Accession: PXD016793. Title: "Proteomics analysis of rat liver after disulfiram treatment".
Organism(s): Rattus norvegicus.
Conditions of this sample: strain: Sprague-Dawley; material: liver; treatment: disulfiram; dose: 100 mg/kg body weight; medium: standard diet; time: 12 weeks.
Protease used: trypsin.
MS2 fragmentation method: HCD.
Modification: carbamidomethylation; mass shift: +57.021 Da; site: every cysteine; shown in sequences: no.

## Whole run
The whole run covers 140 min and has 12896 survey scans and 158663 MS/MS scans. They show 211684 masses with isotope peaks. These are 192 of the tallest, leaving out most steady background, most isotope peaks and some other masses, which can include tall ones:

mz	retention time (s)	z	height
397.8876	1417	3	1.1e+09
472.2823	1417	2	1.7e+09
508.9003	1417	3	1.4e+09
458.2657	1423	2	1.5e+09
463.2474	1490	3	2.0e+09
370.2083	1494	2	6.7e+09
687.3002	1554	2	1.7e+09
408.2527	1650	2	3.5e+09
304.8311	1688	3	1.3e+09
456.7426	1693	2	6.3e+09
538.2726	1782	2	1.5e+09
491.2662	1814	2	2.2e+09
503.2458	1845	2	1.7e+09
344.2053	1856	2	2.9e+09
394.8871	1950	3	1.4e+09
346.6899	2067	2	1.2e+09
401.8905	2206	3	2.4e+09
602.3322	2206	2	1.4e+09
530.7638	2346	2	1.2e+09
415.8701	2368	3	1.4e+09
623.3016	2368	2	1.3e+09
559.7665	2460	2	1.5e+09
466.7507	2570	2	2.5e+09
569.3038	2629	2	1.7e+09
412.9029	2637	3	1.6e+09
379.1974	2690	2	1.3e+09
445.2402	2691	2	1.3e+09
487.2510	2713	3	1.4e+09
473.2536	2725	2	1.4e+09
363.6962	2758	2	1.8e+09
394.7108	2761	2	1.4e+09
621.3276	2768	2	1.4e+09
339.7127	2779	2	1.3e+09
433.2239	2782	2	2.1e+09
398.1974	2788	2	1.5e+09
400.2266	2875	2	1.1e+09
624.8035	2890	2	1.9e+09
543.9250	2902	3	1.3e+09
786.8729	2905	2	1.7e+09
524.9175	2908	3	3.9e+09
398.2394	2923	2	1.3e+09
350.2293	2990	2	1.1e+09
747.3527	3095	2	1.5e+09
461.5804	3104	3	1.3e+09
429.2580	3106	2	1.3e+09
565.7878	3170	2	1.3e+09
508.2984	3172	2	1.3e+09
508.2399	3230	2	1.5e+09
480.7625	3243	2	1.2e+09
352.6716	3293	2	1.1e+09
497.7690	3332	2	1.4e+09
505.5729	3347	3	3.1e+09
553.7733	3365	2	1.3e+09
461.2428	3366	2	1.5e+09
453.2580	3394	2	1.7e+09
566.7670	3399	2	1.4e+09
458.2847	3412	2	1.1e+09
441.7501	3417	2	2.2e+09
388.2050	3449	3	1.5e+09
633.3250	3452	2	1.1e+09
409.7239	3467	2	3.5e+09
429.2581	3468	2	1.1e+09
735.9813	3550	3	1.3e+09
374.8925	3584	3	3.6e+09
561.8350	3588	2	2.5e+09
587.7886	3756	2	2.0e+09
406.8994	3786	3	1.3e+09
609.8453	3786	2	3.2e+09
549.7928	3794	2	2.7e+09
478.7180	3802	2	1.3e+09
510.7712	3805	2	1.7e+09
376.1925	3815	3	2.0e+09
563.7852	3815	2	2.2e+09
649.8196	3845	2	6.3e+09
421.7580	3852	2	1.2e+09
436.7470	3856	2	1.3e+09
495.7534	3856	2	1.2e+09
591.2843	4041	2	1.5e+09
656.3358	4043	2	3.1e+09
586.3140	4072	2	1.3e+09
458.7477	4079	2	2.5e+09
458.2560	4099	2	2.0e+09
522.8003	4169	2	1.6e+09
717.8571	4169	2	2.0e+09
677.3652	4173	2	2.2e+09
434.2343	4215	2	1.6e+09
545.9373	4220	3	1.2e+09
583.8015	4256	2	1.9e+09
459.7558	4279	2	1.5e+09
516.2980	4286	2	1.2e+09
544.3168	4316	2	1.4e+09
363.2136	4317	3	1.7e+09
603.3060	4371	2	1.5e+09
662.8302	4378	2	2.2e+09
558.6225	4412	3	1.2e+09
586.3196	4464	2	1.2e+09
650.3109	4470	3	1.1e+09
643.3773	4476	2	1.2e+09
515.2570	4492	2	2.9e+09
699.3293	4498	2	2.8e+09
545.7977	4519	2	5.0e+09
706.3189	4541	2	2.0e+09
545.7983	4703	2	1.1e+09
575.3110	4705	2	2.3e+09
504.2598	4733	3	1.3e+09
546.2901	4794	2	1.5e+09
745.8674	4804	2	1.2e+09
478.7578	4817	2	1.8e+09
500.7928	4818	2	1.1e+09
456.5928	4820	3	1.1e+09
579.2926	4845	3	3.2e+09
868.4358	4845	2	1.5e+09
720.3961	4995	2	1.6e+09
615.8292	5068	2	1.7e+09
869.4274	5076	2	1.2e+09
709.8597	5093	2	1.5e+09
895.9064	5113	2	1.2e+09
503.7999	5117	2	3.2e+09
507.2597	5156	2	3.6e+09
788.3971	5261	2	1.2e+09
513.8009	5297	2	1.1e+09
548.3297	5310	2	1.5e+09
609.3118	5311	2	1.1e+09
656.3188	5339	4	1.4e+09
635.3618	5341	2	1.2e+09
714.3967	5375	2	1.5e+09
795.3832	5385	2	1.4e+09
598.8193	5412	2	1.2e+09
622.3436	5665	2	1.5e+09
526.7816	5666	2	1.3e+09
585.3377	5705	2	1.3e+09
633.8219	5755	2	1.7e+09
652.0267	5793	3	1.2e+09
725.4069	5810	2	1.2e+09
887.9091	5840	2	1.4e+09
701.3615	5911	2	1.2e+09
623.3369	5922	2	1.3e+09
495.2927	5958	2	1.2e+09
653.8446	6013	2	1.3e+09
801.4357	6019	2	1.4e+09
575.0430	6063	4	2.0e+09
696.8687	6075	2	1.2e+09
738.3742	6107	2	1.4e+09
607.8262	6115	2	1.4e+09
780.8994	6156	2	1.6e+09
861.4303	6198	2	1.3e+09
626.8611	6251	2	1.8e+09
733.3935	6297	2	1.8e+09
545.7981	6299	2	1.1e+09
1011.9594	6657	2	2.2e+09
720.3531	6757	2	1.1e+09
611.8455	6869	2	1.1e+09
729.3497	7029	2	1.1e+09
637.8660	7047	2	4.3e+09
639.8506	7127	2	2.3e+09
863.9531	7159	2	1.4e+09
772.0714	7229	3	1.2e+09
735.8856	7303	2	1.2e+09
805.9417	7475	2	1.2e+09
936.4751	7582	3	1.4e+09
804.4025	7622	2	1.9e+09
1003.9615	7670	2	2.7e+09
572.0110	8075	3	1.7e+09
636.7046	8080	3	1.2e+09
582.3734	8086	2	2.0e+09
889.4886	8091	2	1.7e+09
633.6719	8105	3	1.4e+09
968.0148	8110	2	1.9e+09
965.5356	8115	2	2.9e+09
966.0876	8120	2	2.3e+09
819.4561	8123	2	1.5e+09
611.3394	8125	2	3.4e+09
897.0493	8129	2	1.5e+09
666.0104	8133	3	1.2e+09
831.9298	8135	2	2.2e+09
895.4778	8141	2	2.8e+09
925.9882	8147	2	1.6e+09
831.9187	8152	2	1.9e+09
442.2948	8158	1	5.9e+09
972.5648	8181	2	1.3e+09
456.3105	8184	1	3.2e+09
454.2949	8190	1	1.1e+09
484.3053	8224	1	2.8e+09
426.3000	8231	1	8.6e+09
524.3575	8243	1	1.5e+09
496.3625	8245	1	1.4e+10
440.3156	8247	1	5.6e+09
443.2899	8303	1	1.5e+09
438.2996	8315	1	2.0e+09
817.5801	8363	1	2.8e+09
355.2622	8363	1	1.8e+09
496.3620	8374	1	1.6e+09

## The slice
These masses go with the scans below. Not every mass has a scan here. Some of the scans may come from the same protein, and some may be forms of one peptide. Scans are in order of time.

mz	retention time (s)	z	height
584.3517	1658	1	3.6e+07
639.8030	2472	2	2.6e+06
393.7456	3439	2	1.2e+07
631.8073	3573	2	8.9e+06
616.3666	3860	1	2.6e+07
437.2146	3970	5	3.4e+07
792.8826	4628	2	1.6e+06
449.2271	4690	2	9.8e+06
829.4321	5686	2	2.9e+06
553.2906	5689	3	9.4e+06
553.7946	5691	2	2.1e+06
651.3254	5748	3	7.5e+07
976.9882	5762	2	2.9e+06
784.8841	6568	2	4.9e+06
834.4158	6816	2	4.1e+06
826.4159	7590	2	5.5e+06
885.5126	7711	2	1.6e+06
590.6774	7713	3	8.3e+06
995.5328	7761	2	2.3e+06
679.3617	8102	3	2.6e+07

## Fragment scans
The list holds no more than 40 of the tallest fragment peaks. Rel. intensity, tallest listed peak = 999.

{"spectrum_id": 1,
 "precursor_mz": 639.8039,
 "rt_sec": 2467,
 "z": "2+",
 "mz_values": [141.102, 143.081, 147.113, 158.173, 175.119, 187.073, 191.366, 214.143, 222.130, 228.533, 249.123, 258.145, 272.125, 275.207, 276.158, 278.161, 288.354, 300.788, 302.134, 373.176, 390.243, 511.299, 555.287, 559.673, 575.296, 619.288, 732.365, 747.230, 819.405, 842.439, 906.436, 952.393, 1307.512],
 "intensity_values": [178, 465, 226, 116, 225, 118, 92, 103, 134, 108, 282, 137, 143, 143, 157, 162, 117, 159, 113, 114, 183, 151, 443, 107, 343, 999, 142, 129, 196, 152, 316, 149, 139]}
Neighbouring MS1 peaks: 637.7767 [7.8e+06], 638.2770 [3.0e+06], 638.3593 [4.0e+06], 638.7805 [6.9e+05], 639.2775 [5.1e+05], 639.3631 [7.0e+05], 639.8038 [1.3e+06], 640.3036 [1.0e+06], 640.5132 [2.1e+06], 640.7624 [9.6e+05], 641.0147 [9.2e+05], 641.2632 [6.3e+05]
Explained peaks: 175.12 [y1 +R]; 619.29 [y5]; 732.37 [y6 +I]; 819.41 [y7 +S]; 906.44 [y8 +S]; 143.08 [b2 +AA]; 272.13 [b3 +E]; 373.18 [b4 +T]; 555.29 [y5-CH4SO]; 842.44 [y8-CH4SO]; 302.13 [int. AET]
Putative IDs:
  AAETSSIPAM[Oxidation]ER (99%)

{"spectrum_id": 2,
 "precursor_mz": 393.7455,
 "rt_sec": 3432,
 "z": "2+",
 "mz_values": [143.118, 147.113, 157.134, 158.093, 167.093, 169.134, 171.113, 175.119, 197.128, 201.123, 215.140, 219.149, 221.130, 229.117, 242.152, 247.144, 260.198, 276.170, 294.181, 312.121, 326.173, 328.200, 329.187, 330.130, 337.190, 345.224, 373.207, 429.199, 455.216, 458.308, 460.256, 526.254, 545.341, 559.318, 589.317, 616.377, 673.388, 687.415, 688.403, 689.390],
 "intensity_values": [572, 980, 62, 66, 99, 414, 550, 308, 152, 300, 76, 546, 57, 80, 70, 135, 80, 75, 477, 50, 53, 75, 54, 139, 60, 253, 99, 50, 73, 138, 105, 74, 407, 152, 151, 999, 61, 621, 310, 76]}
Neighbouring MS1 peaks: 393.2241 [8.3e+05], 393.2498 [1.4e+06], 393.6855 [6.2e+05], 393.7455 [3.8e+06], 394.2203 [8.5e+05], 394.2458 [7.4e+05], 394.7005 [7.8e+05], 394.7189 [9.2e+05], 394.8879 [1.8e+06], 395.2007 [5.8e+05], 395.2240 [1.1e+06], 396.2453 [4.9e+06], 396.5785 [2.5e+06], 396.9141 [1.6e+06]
Explained peaks: 175.12 [y1 +R]; 345.22 [y3 +GI]; 458.31 [y4 +L]; 545.34 [y5 +S]; 616.38 [y6 +A]; 687.42 [y7 +A]; 171.11 [b2 +VA]; 242.15 [b3 +A]; 158.09 [y1-NH3]; 328.20 [y3-NH3]; 143.12 [a2]; 201.12 [int. SL]
Putative IDs:
  VAASLGIR (99%)
Probably co-isolated: VPEEALK, charge 2, m/z 393.22; its peaks: 147.11 [y1]; 197.13 [b2]; 260.20 [y2]; 326.17 [b3]; 455.22 [b4]; 526.25 [b5]; 589.32 [y5]

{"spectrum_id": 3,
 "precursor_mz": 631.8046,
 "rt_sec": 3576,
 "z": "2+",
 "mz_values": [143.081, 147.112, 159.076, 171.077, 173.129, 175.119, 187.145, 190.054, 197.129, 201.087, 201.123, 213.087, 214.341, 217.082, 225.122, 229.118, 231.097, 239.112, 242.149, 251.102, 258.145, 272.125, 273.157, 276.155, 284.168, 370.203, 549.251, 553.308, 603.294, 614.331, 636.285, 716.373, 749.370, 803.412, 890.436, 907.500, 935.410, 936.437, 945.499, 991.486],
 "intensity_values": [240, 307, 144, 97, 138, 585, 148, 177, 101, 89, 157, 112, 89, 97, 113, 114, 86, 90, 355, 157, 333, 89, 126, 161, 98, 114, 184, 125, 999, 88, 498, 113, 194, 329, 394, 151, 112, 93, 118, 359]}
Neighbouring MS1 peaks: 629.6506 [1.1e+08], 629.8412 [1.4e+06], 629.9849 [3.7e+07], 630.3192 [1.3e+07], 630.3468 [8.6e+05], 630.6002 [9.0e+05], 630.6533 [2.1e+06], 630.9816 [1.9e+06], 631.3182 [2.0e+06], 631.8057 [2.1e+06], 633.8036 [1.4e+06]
Against scan 1, the neutral mass is about 16.00 Da lighter. The peaks in common include scan 1's b2, b3 and y1. Moved by the same mass: scan 1's y5 to 603.29, y6 to 716.37, y7 to 803.41, y8 to 890.44.
Explained peaks: 175.12 [y1 +R]; 603.29 [y5]; 716.37 [y6 +I]; 803.41 [y7 +S]; 890.44 [y8 +S]; 991.49 [y9 +T]; 143.08 [b2 +AA]; 272.13 [b3 +E]
Putative IDs:
  AAETSSIPAMER (99%)

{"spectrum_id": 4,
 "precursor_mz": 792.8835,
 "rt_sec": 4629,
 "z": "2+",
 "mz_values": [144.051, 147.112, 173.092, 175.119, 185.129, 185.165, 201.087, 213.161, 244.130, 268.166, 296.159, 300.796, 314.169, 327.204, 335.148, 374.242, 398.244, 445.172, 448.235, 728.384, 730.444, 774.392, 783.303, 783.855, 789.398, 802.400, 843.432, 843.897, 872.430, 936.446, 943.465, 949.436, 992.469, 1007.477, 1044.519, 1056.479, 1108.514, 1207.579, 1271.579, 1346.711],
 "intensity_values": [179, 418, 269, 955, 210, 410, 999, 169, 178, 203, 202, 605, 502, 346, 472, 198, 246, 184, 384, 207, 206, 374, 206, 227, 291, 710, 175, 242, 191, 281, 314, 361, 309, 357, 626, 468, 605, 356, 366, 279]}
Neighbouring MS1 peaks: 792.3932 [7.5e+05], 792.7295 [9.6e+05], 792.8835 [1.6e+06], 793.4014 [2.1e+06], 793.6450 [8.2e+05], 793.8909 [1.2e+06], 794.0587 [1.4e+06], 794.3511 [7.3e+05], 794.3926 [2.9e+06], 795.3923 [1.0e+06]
Explained peaks: 175.12 [y1 +R]; 335.15 [y2 +C]; 448.24 [y3 +L]; 789.40 [y6 +NQV]; 936.45 [y7 +M[Oxidation]]; 1007.48 [y8 +A]; 1108.51 [y9 +T]; 1271.58 [y10 +Y]; 201.09 [b2 +EA]; 314.17 [b3 +I]; 1044.52 [y9-CH4SO]; 1207.58 [y10-CH4SO]; 296.16 [b3-H2O]; 173.09 [a2]
Putative IDs:
  EAIYTAM[Oxidation]NQVLCR (99%)

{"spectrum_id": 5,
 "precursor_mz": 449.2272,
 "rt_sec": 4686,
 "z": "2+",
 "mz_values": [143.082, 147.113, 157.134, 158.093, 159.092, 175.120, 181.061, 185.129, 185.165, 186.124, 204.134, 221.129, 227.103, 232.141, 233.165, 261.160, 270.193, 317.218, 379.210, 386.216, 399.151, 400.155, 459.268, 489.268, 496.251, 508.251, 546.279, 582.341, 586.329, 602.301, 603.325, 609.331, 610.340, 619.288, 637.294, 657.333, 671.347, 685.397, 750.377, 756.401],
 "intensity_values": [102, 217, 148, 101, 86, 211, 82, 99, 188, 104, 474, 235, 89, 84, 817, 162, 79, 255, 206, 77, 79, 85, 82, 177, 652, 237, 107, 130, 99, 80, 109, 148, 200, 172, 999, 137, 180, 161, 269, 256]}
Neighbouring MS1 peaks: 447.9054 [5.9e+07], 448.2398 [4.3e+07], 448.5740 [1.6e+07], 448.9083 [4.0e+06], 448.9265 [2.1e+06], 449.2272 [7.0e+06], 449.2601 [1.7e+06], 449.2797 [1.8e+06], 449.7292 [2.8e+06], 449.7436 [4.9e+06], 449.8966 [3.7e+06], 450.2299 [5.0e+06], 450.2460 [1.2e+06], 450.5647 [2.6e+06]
Explained peaks: 175.12 [y1 +R]; 232.14 [y2 +G]; 379.21 [y3 +F]; 508.25 [y4 +E]; 637.29 [y5 +E]; 750.38 [y6 +L]; 261.16 [b2 +FL]; 158.09 [y1-NH3]; 619.29 [y5-H2O]; 233.17 [a2]
Putative IDs:
  FLEEFGR (99%)

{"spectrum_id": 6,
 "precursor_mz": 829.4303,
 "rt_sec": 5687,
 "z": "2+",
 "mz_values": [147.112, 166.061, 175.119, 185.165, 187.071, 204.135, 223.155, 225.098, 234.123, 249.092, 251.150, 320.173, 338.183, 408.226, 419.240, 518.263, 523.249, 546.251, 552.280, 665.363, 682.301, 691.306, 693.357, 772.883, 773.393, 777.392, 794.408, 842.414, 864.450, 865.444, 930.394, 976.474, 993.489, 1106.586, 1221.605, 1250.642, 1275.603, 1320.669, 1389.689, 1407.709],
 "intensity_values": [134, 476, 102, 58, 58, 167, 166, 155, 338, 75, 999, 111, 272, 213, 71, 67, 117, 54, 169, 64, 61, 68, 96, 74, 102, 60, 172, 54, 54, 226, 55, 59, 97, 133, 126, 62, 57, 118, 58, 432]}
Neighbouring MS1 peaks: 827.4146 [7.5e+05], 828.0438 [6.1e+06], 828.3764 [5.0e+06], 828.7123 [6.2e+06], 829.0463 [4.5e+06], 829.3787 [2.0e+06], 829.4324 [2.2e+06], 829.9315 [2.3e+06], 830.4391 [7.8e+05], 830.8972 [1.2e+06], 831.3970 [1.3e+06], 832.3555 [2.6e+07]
Explained peaks: 147.11 [y1 +K]; 204.14 [y2 +G]; 408.23 [y4 +GF]; 523.25 [y5 +D]; 693.36 [y7 +GL]; 794.41 [y8 +T]; 865.44 [y9 +A]; 993.49 [y10 +Q]; 1106.59 [y11 +L]; 1221.61 [y12 +D]; 1320.67 [y13 +V]; 1407.71 [y14 +S]; 772.88 [y15^2 +H]; 251.15 [b2 +IH]; 338.18 [b3 +S]; 552.28 [b5 +VD]; 665.36 [b6 +L]; 864.45 [b8 +QA]; 1250.64 [b12]; 777.39 [y8-NH3]; 976.47 [y10-NH3]; 1389.69 [y14-H2O]; 320.17 [b3-H2O]; 419.24 [b4-H2O]; 223.16 [a2]; 225.10 [int. HS]
Putative IDs:
  IHSVDLQATGLDGFGK (99%)

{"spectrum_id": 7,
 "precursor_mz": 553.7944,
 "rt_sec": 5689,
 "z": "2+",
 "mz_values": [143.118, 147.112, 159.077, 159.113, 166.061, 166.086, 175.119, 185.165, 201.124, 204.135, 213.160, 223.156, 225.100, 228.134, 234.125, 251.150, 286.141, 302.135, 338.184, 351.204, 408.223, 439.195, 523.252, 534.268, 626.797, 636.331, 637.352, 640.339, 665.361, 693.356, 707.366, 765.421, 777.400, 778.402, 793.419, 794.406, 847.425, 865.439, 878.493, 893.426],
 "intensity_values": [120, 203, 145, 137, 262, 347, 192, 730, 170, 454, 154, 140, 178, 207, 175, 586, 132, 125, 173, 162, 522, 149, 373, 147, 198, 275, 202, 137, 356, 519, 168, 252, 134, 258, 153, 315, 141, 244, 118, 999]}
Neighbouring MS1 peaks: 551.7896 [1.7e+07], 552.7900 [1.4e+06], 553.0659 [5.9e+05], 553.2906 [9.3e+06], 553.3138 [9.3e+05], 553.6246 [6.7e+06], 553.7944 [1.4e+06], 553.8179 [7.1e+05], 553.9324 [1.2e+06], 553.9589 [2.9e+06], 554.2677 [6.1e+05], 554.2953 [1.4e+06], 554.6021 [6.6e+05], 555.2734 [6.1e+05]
Relative to scan 6, the neutral mass is about 551.27 Da lighter. The peaks in common include that scan's y1, y2, y4, y5, y7, y8 and y9.
Explained peaks: 147.11 [y1 +K]; 204.14 [y2 +G]; 351.20 [y3 +F]; 408.22 [y4 +G]; 523.25 [y5 +D]; 636.33 [y6 +L]; 693.36 [y7 +G]; 794.41 [y8 +T]; 865.44 [y9 +A]; 847.43 [y9-H2O]; 286.14 [int. GLD]
Putative IDs:
  LQATGLDGFGK (99%)

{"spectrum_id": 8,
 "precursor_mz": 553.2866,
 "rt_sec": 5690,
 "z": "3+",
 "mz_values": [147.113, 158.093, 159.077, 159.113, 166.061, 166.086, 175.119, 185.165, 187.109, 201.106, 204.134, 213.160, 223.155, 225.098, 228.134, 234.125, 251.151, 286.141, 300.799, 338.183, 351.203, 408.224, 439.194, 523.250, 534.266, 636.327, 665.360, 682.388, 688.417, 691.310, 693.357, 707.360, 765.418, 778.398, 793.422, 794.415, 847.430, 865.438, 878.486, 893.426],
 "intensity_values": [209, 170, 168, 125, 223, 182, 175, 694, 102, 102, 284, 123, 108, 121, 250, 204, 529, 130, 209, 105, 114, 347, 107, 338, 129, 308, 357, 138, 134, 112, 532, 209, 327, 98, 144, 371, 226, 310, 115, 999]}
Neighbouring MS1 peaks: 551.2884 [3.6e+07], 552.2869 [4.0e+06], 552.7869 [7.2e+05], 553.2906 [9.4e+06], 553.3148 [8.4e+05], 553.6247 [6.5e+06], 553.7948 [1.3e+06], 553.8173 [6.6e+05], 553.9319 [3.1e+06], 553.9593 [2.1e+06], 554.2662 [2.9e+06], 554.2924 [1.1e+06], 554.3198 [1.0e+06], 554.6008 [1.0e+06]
The same neutral mass as scan 6, at another charge and at about the same time. The peaks in common include that scan's b3, b6, y1, y2, y4, y5, y7 and y9.
Explained peaks: 147.11 [y1 +K]; 204.13 [y2 +G]; 351.20 [y3 +F]; 408.22 [y4 +G]; 523.25 [y5 +D]; 636.33 [y6 +L]; 693.36 [y7 +G]; 865.44 [y9 +AT]; 251.15 [b2 +IH]; 338.18 [b3 +S]; 665.36 [b6 +VDL]; 793.42 [b7 +Q]; 187.11 [y2-NH3]; 534.27 [b5-H2O]; 847.43 [b8-NH3]; 223.16 [a2]; 159.08 [int. TG]; 225.10 [int. HS]; 286.14 [int. GLD]; 439.19 [int. HSVD]
Putative IDs:
  IHSVDLQATGLDGFGK (90%)

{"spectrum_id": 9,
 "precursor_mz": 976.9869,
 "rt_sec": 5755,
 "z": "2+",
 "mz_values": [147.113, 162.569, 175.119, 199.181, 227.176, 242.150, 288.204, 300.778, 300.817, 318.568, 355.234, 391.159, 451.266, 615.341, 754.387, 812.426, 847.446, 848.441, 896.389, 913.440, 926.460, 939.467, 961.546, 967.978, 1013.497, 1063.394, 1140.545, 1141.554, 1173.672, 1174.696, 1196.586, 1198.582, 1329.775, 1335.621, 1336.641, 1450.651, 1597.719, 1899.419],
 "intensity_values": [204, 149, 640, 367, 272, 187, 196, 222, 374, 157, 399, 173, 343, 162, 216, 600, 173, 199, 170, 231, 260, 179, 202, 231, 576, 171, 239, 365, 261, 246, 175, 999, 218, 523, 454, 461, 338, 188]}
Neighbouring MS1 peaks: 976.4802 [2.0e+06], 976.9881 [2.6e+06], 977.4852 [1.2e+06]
Explained peaks: 175.12 [y1 +R]; 288.20 [y2 +I]; 451.27 [y3 +Y]; 812.43 [y6 +PTY]; 926.46 [y7 +N]; 1013.50 [y8 +S]; 1141.55 [y9 +Q]; 1198.58 [y10 +G]; 1335.62 [y11 +H]; 1450.65 [y12 +D]; 1597.72 [y13 +F]; 227.18 [b2 +LL]; 355.23 [b3 +Q]; 754.39 [b6 +FDH]; 939.47 [b8 +GQ]; 1140.55 [b10 +SN]; 199.18 [a2]; 967.98 [prec-NH3^2]; 242.15 [int. LQ]; 391.16 [int. QFD]
Putative IDs:
  LLQFDHGQSNPTYYIR isolated at M+1 (99%)

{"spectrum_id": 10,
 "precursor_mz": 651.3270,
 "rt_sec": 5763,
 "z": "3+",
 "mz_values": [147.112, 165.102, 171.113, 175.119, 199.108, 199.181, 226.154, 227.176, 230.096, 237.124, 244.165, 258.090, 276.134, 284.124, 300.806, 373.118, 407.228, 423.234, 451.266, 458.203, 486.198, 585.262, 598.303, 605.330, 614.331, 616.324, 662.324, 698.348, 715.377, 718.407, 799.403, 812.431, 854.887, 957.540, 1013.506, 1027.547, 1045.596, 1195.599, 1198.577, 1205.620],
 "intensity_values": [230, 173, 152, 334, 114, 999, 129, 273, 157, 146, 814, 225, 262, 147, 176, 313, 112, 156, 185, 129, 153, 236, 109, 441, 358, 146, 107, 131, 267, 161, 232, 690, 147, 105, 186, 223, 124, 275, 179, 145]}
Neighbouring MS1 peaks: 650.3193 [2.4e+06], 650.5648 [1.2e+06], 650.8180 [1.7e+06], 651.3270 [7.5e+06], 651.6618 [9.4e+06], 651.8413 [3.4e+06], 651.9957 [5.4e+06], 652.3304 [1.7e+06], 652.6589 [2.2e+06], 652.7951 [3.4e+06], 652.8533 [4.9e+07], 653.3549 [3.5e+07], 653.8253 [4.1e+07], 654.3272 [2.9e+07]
Explained peaks: 175.12 [y1 +R]; 451.27 [y3 +YI]; 614.33 [y4 +Y]; 715.38 [y5 +T]; 812.43 [y6 +P]; 1013.51 [y8 +SN]; 1198.58 [y10 +GQ]; 227.18 [b2 +LL]; 698.35 [y5-NH3]; 854.89 [y14-NH3^2]; 199.18 [a2]
Putative IDs:
  LLQFDHGQSNPTYYIR (99%)

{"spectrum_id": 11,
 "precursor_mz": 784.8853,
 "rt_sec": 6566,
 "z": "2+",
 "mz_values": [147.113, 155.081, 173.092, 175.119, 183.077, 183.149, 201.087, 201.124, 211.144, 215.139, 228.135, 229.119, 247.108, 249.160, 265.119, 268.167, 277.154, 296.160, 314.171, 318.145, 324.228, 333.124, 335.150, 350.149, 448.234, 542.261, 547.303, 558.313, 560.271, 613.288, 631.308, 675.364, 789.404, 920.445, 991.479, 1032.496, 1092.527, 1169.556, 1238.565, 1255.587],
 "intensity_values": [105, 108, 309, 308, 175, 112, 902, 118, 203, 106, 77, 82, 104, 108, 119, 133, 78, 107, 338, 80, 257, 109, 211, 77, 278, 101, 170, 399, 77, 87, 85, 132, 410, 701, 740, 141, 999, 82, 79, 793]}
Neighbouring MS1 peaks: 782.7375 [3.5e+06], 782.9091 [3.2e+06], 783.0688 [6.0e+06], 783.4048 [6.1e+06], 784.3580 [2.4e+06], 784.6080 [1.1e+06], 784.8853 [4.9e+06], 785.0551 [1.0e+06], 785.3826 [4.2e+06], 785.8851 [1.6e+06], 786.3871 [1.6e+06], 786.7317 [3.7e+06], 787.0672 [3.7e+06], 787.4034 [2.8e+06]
Relative to scan 4, this peptide measures about 16.00 Da lighter. Shared peaks include scan 4's b2, b3, y1, y2, y3 and y6. Shifted by that mass: that scan's y7 to 920.45, y8 to 991.48, y9 to 1092.53, y10 to 1255.59.
Explained peaks: 175.12 [y1 +R]; 335.15 [y2 +C]; 448.23 [y3 +L]; 547.30 [y4 +V]; 675.36 [y5 +Q]; 789.40 [y6 +N]; 920.45 [y7 +M]; 991.48 [y8 +A]; 1092.53 [y9 +T]; 1255.59 [y10 +Y]; 201.09 [b2 +EA]; 314.17 [b3 +I]; 1238.57 [y10-NH3]; 183.08 [b2-H2O]; 296.16 [b3-H2O]; 560.27 [b5-H2O]; 631.31 [b6-H2O]; 173.09 [a2]; 228.14 [int. QV]; 247.11 [int. YT-H2O]; 249.16 [int. IY-CO]; 265.12 [int. YT]; 277.15 [int. IY]
Putative IDs:
  EAIYTAMNQVLCR (99%)

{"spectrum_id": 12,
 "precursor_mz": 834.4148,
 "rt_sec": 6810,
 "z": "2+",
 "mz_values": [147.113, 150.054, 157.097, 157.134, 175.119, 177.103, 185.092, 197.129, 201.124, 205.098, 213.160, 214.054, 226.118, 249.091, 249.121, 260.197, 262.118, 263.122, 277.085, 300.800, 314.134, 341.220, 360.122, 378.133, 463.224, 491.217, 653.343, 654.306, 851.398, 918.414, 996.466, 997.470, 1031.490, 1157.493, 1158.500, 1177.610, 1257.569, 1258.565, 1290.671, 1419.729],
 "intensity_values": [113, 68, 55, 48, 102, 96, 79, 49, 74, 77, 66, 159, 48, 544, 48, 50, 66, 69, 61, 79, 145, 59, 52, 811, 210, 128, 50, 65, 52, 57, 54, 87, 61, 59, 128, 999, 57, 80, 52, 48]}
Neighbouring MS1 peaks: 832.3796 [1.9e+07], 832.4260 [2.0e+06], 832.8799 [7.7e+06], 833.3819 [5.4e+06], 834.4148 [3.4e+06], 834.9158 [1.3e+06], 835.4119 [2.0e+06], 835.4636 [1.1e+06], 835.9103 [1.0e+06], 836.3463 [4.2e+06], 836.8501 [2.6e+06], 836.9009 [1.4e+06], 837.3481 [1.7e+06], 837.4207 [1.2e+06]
Explained peaks: 147.11 [y1 +K]; 260.20 [y2 +L]; 1177.61 [y10]; 1419.73 [y12 +EI]; 249.09 [b2 +TM[Oxidation]]; 378.13 [b3 +E]; 491.22 [b4 +I]; 185.09 [b2-CH4SO]; 314.13 [b3-CH4SO]; 360.12 [b3-H2O]; 997.47 [b9-H2O]; 463.22 [a4]; 226.12 [int. PQ]; 277.09 [int. M[Oxidation]E]; 654.31 [int. PQDALE]
Putative IDs:
  TM[Oxidation]EIPQDALETYLK (90%)

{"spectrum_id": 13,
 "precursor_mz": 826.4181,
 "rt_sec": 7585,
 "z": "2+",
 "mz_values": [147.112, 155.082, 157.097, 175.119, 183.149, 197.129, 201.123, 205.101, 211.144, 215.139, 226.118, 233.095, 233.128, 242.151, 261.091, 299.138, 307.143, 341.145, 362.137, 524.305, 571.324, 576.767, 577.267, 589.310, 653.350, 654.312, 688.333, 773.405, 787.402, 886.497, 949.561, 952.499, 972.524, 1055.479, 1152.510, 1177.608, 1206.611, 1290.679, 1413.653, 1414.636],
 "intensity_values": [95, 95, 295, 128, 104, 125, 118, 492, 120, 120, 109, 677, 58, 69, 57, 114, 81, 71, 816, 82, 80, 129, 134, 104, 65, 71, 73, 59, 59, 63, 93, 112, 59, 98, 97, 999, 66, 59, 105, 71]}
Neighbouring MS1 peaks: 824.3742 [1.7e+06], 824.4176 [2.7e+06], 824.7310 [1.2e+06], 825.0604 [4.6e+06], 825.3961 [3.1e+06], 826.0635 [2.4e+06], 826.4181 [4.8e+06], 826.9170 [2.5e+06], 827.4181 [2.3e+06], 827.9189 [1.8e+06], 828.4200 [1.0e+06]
Relative to scan 12, the neutral mass is about 15.99 Da lighter. Shared peaks include scan 12's y1 and y10. Moved by the same mass: scan 12's b2 to 233.10, b3 to 362.14.
Explained peaks: 147.11 [y1 +K]; 524.31 [y4 +TYL]; 653.35 [y5 +E]; 952.50 [y8 +DAL]; 1177.61 [y10 +PQ]; 589.31 [y10^2]; 1290.68 [y11 +I]; 233.10 [b2 +TM]; 362.14 [b3 +E]; 205.10 [a2]; 183.15 [int. IP-CO]; 211.14 [int. IP]; 226.12 [int. PQ]; 261.09 [int. ME]; 341.15 [int. PQD]; 654.31 [int. PQDALE]
Putative IDs:
  TMEIPQDALETYLK (99%)

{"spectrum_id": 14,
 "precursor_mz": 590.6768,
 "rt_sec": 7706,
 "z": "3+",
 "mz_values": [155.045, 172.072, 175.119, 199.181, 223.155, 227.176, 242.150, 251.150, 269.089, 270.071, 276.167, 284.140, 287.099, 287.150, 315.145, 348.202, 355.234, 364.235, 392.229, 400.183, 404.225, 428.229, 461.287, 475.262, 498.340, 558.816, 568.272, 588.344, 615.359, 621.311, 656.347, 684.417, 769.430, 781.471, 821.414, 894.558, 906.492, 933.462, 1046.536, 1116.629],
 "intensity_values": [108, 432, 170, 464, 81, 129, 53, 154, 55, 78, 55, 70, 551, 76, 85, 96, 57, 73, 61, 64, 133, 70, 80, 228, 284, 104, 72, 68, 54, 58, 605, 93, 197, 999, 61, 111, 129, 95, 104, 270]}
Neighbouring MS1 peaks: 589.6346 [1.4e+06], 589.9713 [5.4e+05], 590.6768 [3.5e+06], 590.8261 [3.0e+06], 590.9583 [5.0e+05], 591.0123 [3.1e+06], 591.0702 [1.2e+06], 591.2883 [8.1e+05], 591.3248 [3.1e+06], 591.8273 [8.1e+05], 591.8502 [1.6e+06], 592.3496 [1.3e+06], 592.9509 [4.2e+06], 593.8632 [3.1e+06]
Explained peaks: 175.12 [y1 +R]; 656.35 [y5]; 769.43 [y6 +L]; 906.49 [y7 +H]; 1116.63 [y9 +PL]; 558.82 [y9^2]; 615.36 [y10^2 +L]; 227.18 [b2 +LI]; 355.23 [b3 +Q]; 199.18 [a2]; 348.20 [int. PLH]; 364.24 [int. LHL]; 428.23 [int. IQW]; 461.29 [int. LPLH]
Putative IDs:
  LIQWLPLHLPQQQR (99%)
Probably co-isolated: NGDLPWPLLR, charge 2, m/z 590.83; its peaks: 172.07 [b2]; 287.10 [b3]; 400.18 [b4]; 498.34 [y4]; 684.42 [y5]; 781.47 [y6]; 894.56 [y7]

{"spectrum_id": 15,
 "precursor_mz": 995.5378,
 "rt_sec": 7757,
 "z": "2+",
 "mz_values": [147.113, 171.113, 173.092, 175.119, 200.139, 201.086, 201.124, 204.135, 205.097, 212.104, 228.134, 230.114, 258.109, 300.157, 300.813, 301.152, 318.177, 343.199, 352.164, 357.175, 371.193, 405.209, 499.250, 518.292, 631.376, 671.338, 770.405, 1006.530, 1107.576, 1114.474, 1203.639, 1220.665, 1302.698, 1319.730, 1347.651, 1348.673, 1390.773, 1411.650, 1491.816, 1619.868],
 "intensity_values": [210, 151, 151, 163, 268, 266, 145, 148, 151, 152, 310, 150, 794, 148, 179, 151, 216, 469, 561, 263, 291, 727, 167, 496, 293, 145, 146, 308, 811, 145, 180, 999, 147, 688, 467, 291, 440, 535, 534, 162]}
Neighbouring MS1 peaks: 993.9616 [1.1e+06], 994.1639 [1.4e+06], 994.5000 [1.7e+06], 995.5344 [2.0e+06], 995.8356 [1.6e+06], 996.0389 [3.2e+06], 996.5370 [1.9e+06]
Explained peaks: 147.11 [y1 +K]; 204.14 [y2 +G]; 318.18 [y3 +N]; 405.21 [y4 +S]; 518.29 [y5 +L]; 631.38 [y6 +L]; 1006.53 [y9 +NNF]; 1107.58 [y10 +T]; 1220.67 [y11 +L]; 1319.73 [y12 +V]; 1390.77 [y13 +A]; 1491.82 [y14 +T]; 1619.87 [y15 +Q]; 201.09 [b2 +AE]; 258.11 [b3 +G]; 371.19 [b4 +L]; 499.25 [b5 +Q]; 671.34 [b7 +TA]; 770.41 [b8 +V]; 301.15 [y3-NH3]; 1203.64 [y11-NH3]; 1302.70 [y12-NH3]; 173.09 [a2]; 230.11 [a3]; 343.20 [a4]; 171.11 [int. GL]; 201.12 [int. LS]; 300.16 [int. EGL]
Putative IDs:
  AEGLQTAVLTNNFLLSNGK (99%)

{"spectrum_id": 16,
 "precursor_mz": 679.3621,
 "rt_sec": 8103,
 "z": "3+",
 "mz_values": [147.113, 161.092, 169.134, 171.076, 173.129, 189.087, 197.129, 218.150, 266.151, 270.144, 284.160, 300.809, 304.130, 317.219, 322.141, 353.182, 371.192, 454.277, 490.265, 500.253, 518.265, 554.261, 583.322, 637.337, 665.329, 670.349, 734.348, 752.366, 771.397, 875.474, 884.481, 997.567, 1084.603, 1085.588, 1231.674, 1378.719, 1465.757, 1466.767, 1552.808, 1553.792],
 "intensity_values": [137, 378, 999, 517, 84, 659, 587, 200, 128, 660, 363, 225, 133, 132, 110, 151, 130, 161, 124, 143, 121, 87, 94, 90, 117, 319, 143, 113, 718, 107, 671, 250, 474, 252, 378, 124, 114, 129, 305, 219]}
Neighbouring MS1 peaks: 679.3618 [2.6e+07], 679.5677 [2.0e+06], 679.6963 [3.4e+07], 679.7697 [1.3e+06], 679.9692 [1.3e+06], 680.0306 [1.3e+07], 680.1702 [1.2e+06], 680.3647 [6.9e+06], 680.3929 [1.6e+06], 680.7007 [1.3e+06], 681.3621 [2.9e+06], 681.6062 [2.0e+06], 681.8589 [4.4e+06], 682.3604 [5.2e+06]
Explained peaks: 147.11 [y1 +K]; 218.15 [y2 +A]; 317.22 [y3 +V]; 454.28 [y4 +H]; 583.32 [y5 +E]; 670.35 [y6 +S]; 771.40 [y7 +T]; 884.48 [y8 +L]; 997.57 [y9 +L]; 1084.60 [y10 +S]; 1231.67 [y11 +F]; 1378.72 [y12 +F]; 1465.76 [y13 +S]; 1552.81 [y14 +S]; 189.09 [b2 +TS]; 171.08 [b2-H2O]; 270.14 [b3-H2O]; 161.09 [a2]; 169.13 [int. VP-CO]; 197.13 [int. VP]; 266.15 [int. SVP-H2O]; 284.16 [int. SVP]; 304.13 [int. SSF-H2O]; 322.14 [int. SSF]; 371.19 [int. PVSS]; 665.33 [int. PVSSFF]; 1466.77 [y13 13C]
Putative IDs:
  TSVPVSSFFSLLTSEHVAK (99%)

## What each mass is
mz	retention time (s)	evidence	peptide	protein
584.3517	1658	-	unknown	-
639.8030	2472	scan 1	AAETSSIPAM[Oxidation]ER	Acad10
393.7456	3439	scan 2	VAASLGIR	Acad10
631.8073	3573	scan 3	AAETSSIPAMER	Acad10
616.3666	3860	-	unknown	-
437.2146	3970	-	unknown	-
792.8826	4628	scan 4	EAIYTAM[Oxidation]NQVLCR	Acad10
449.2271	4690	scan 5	FLEEFGR	Acad10
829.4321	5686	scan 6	IHSVDLQATGLDGFGK	Acad10
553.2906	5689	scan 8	IHSVDLQATGLDGFGK	Acad10
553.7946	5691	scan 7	LQATGLDGFGK	Acad10
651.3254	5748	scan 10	LLQFDHGQSNPTYYIR	Acad10
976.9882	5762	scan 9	LLQFDHGQSNPTYYIR isolated at M+1	Acad10
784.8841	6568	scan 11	EAIYTAMNQVLCR	Acad10
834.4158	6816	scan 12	TM[Oxidation]EIPQDALETYLK	Acad10
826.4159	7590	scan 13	TMEIPQDALETYLK	Acad10
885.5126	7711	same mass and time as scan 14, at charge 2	LIQWLPLHLPQQQR	Acad10
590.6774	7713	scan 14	LIQWLPLHLPQQQR	Acad10
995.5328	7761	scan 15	AEGLQTAVLTNNFLLSNGK	Acad10
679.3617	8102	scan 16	TSVPVSSFFSLLTSEHVAK	Acad10

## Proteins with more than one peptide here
- Scans 1, 2, 3, 4, 5, 6, 7, 8, 9, 10, 11, 12, 13, 14, 15 and 16: 11 peptides of Acyl-CoA dehydrogenase family, member 10 (Acad10, A0ABZ3NNP8). These scans cover residues 101-107, 115-133, 147-165, 220-227, 262-275, 288-303, 385-413 and 431-456 of its 1100 residues.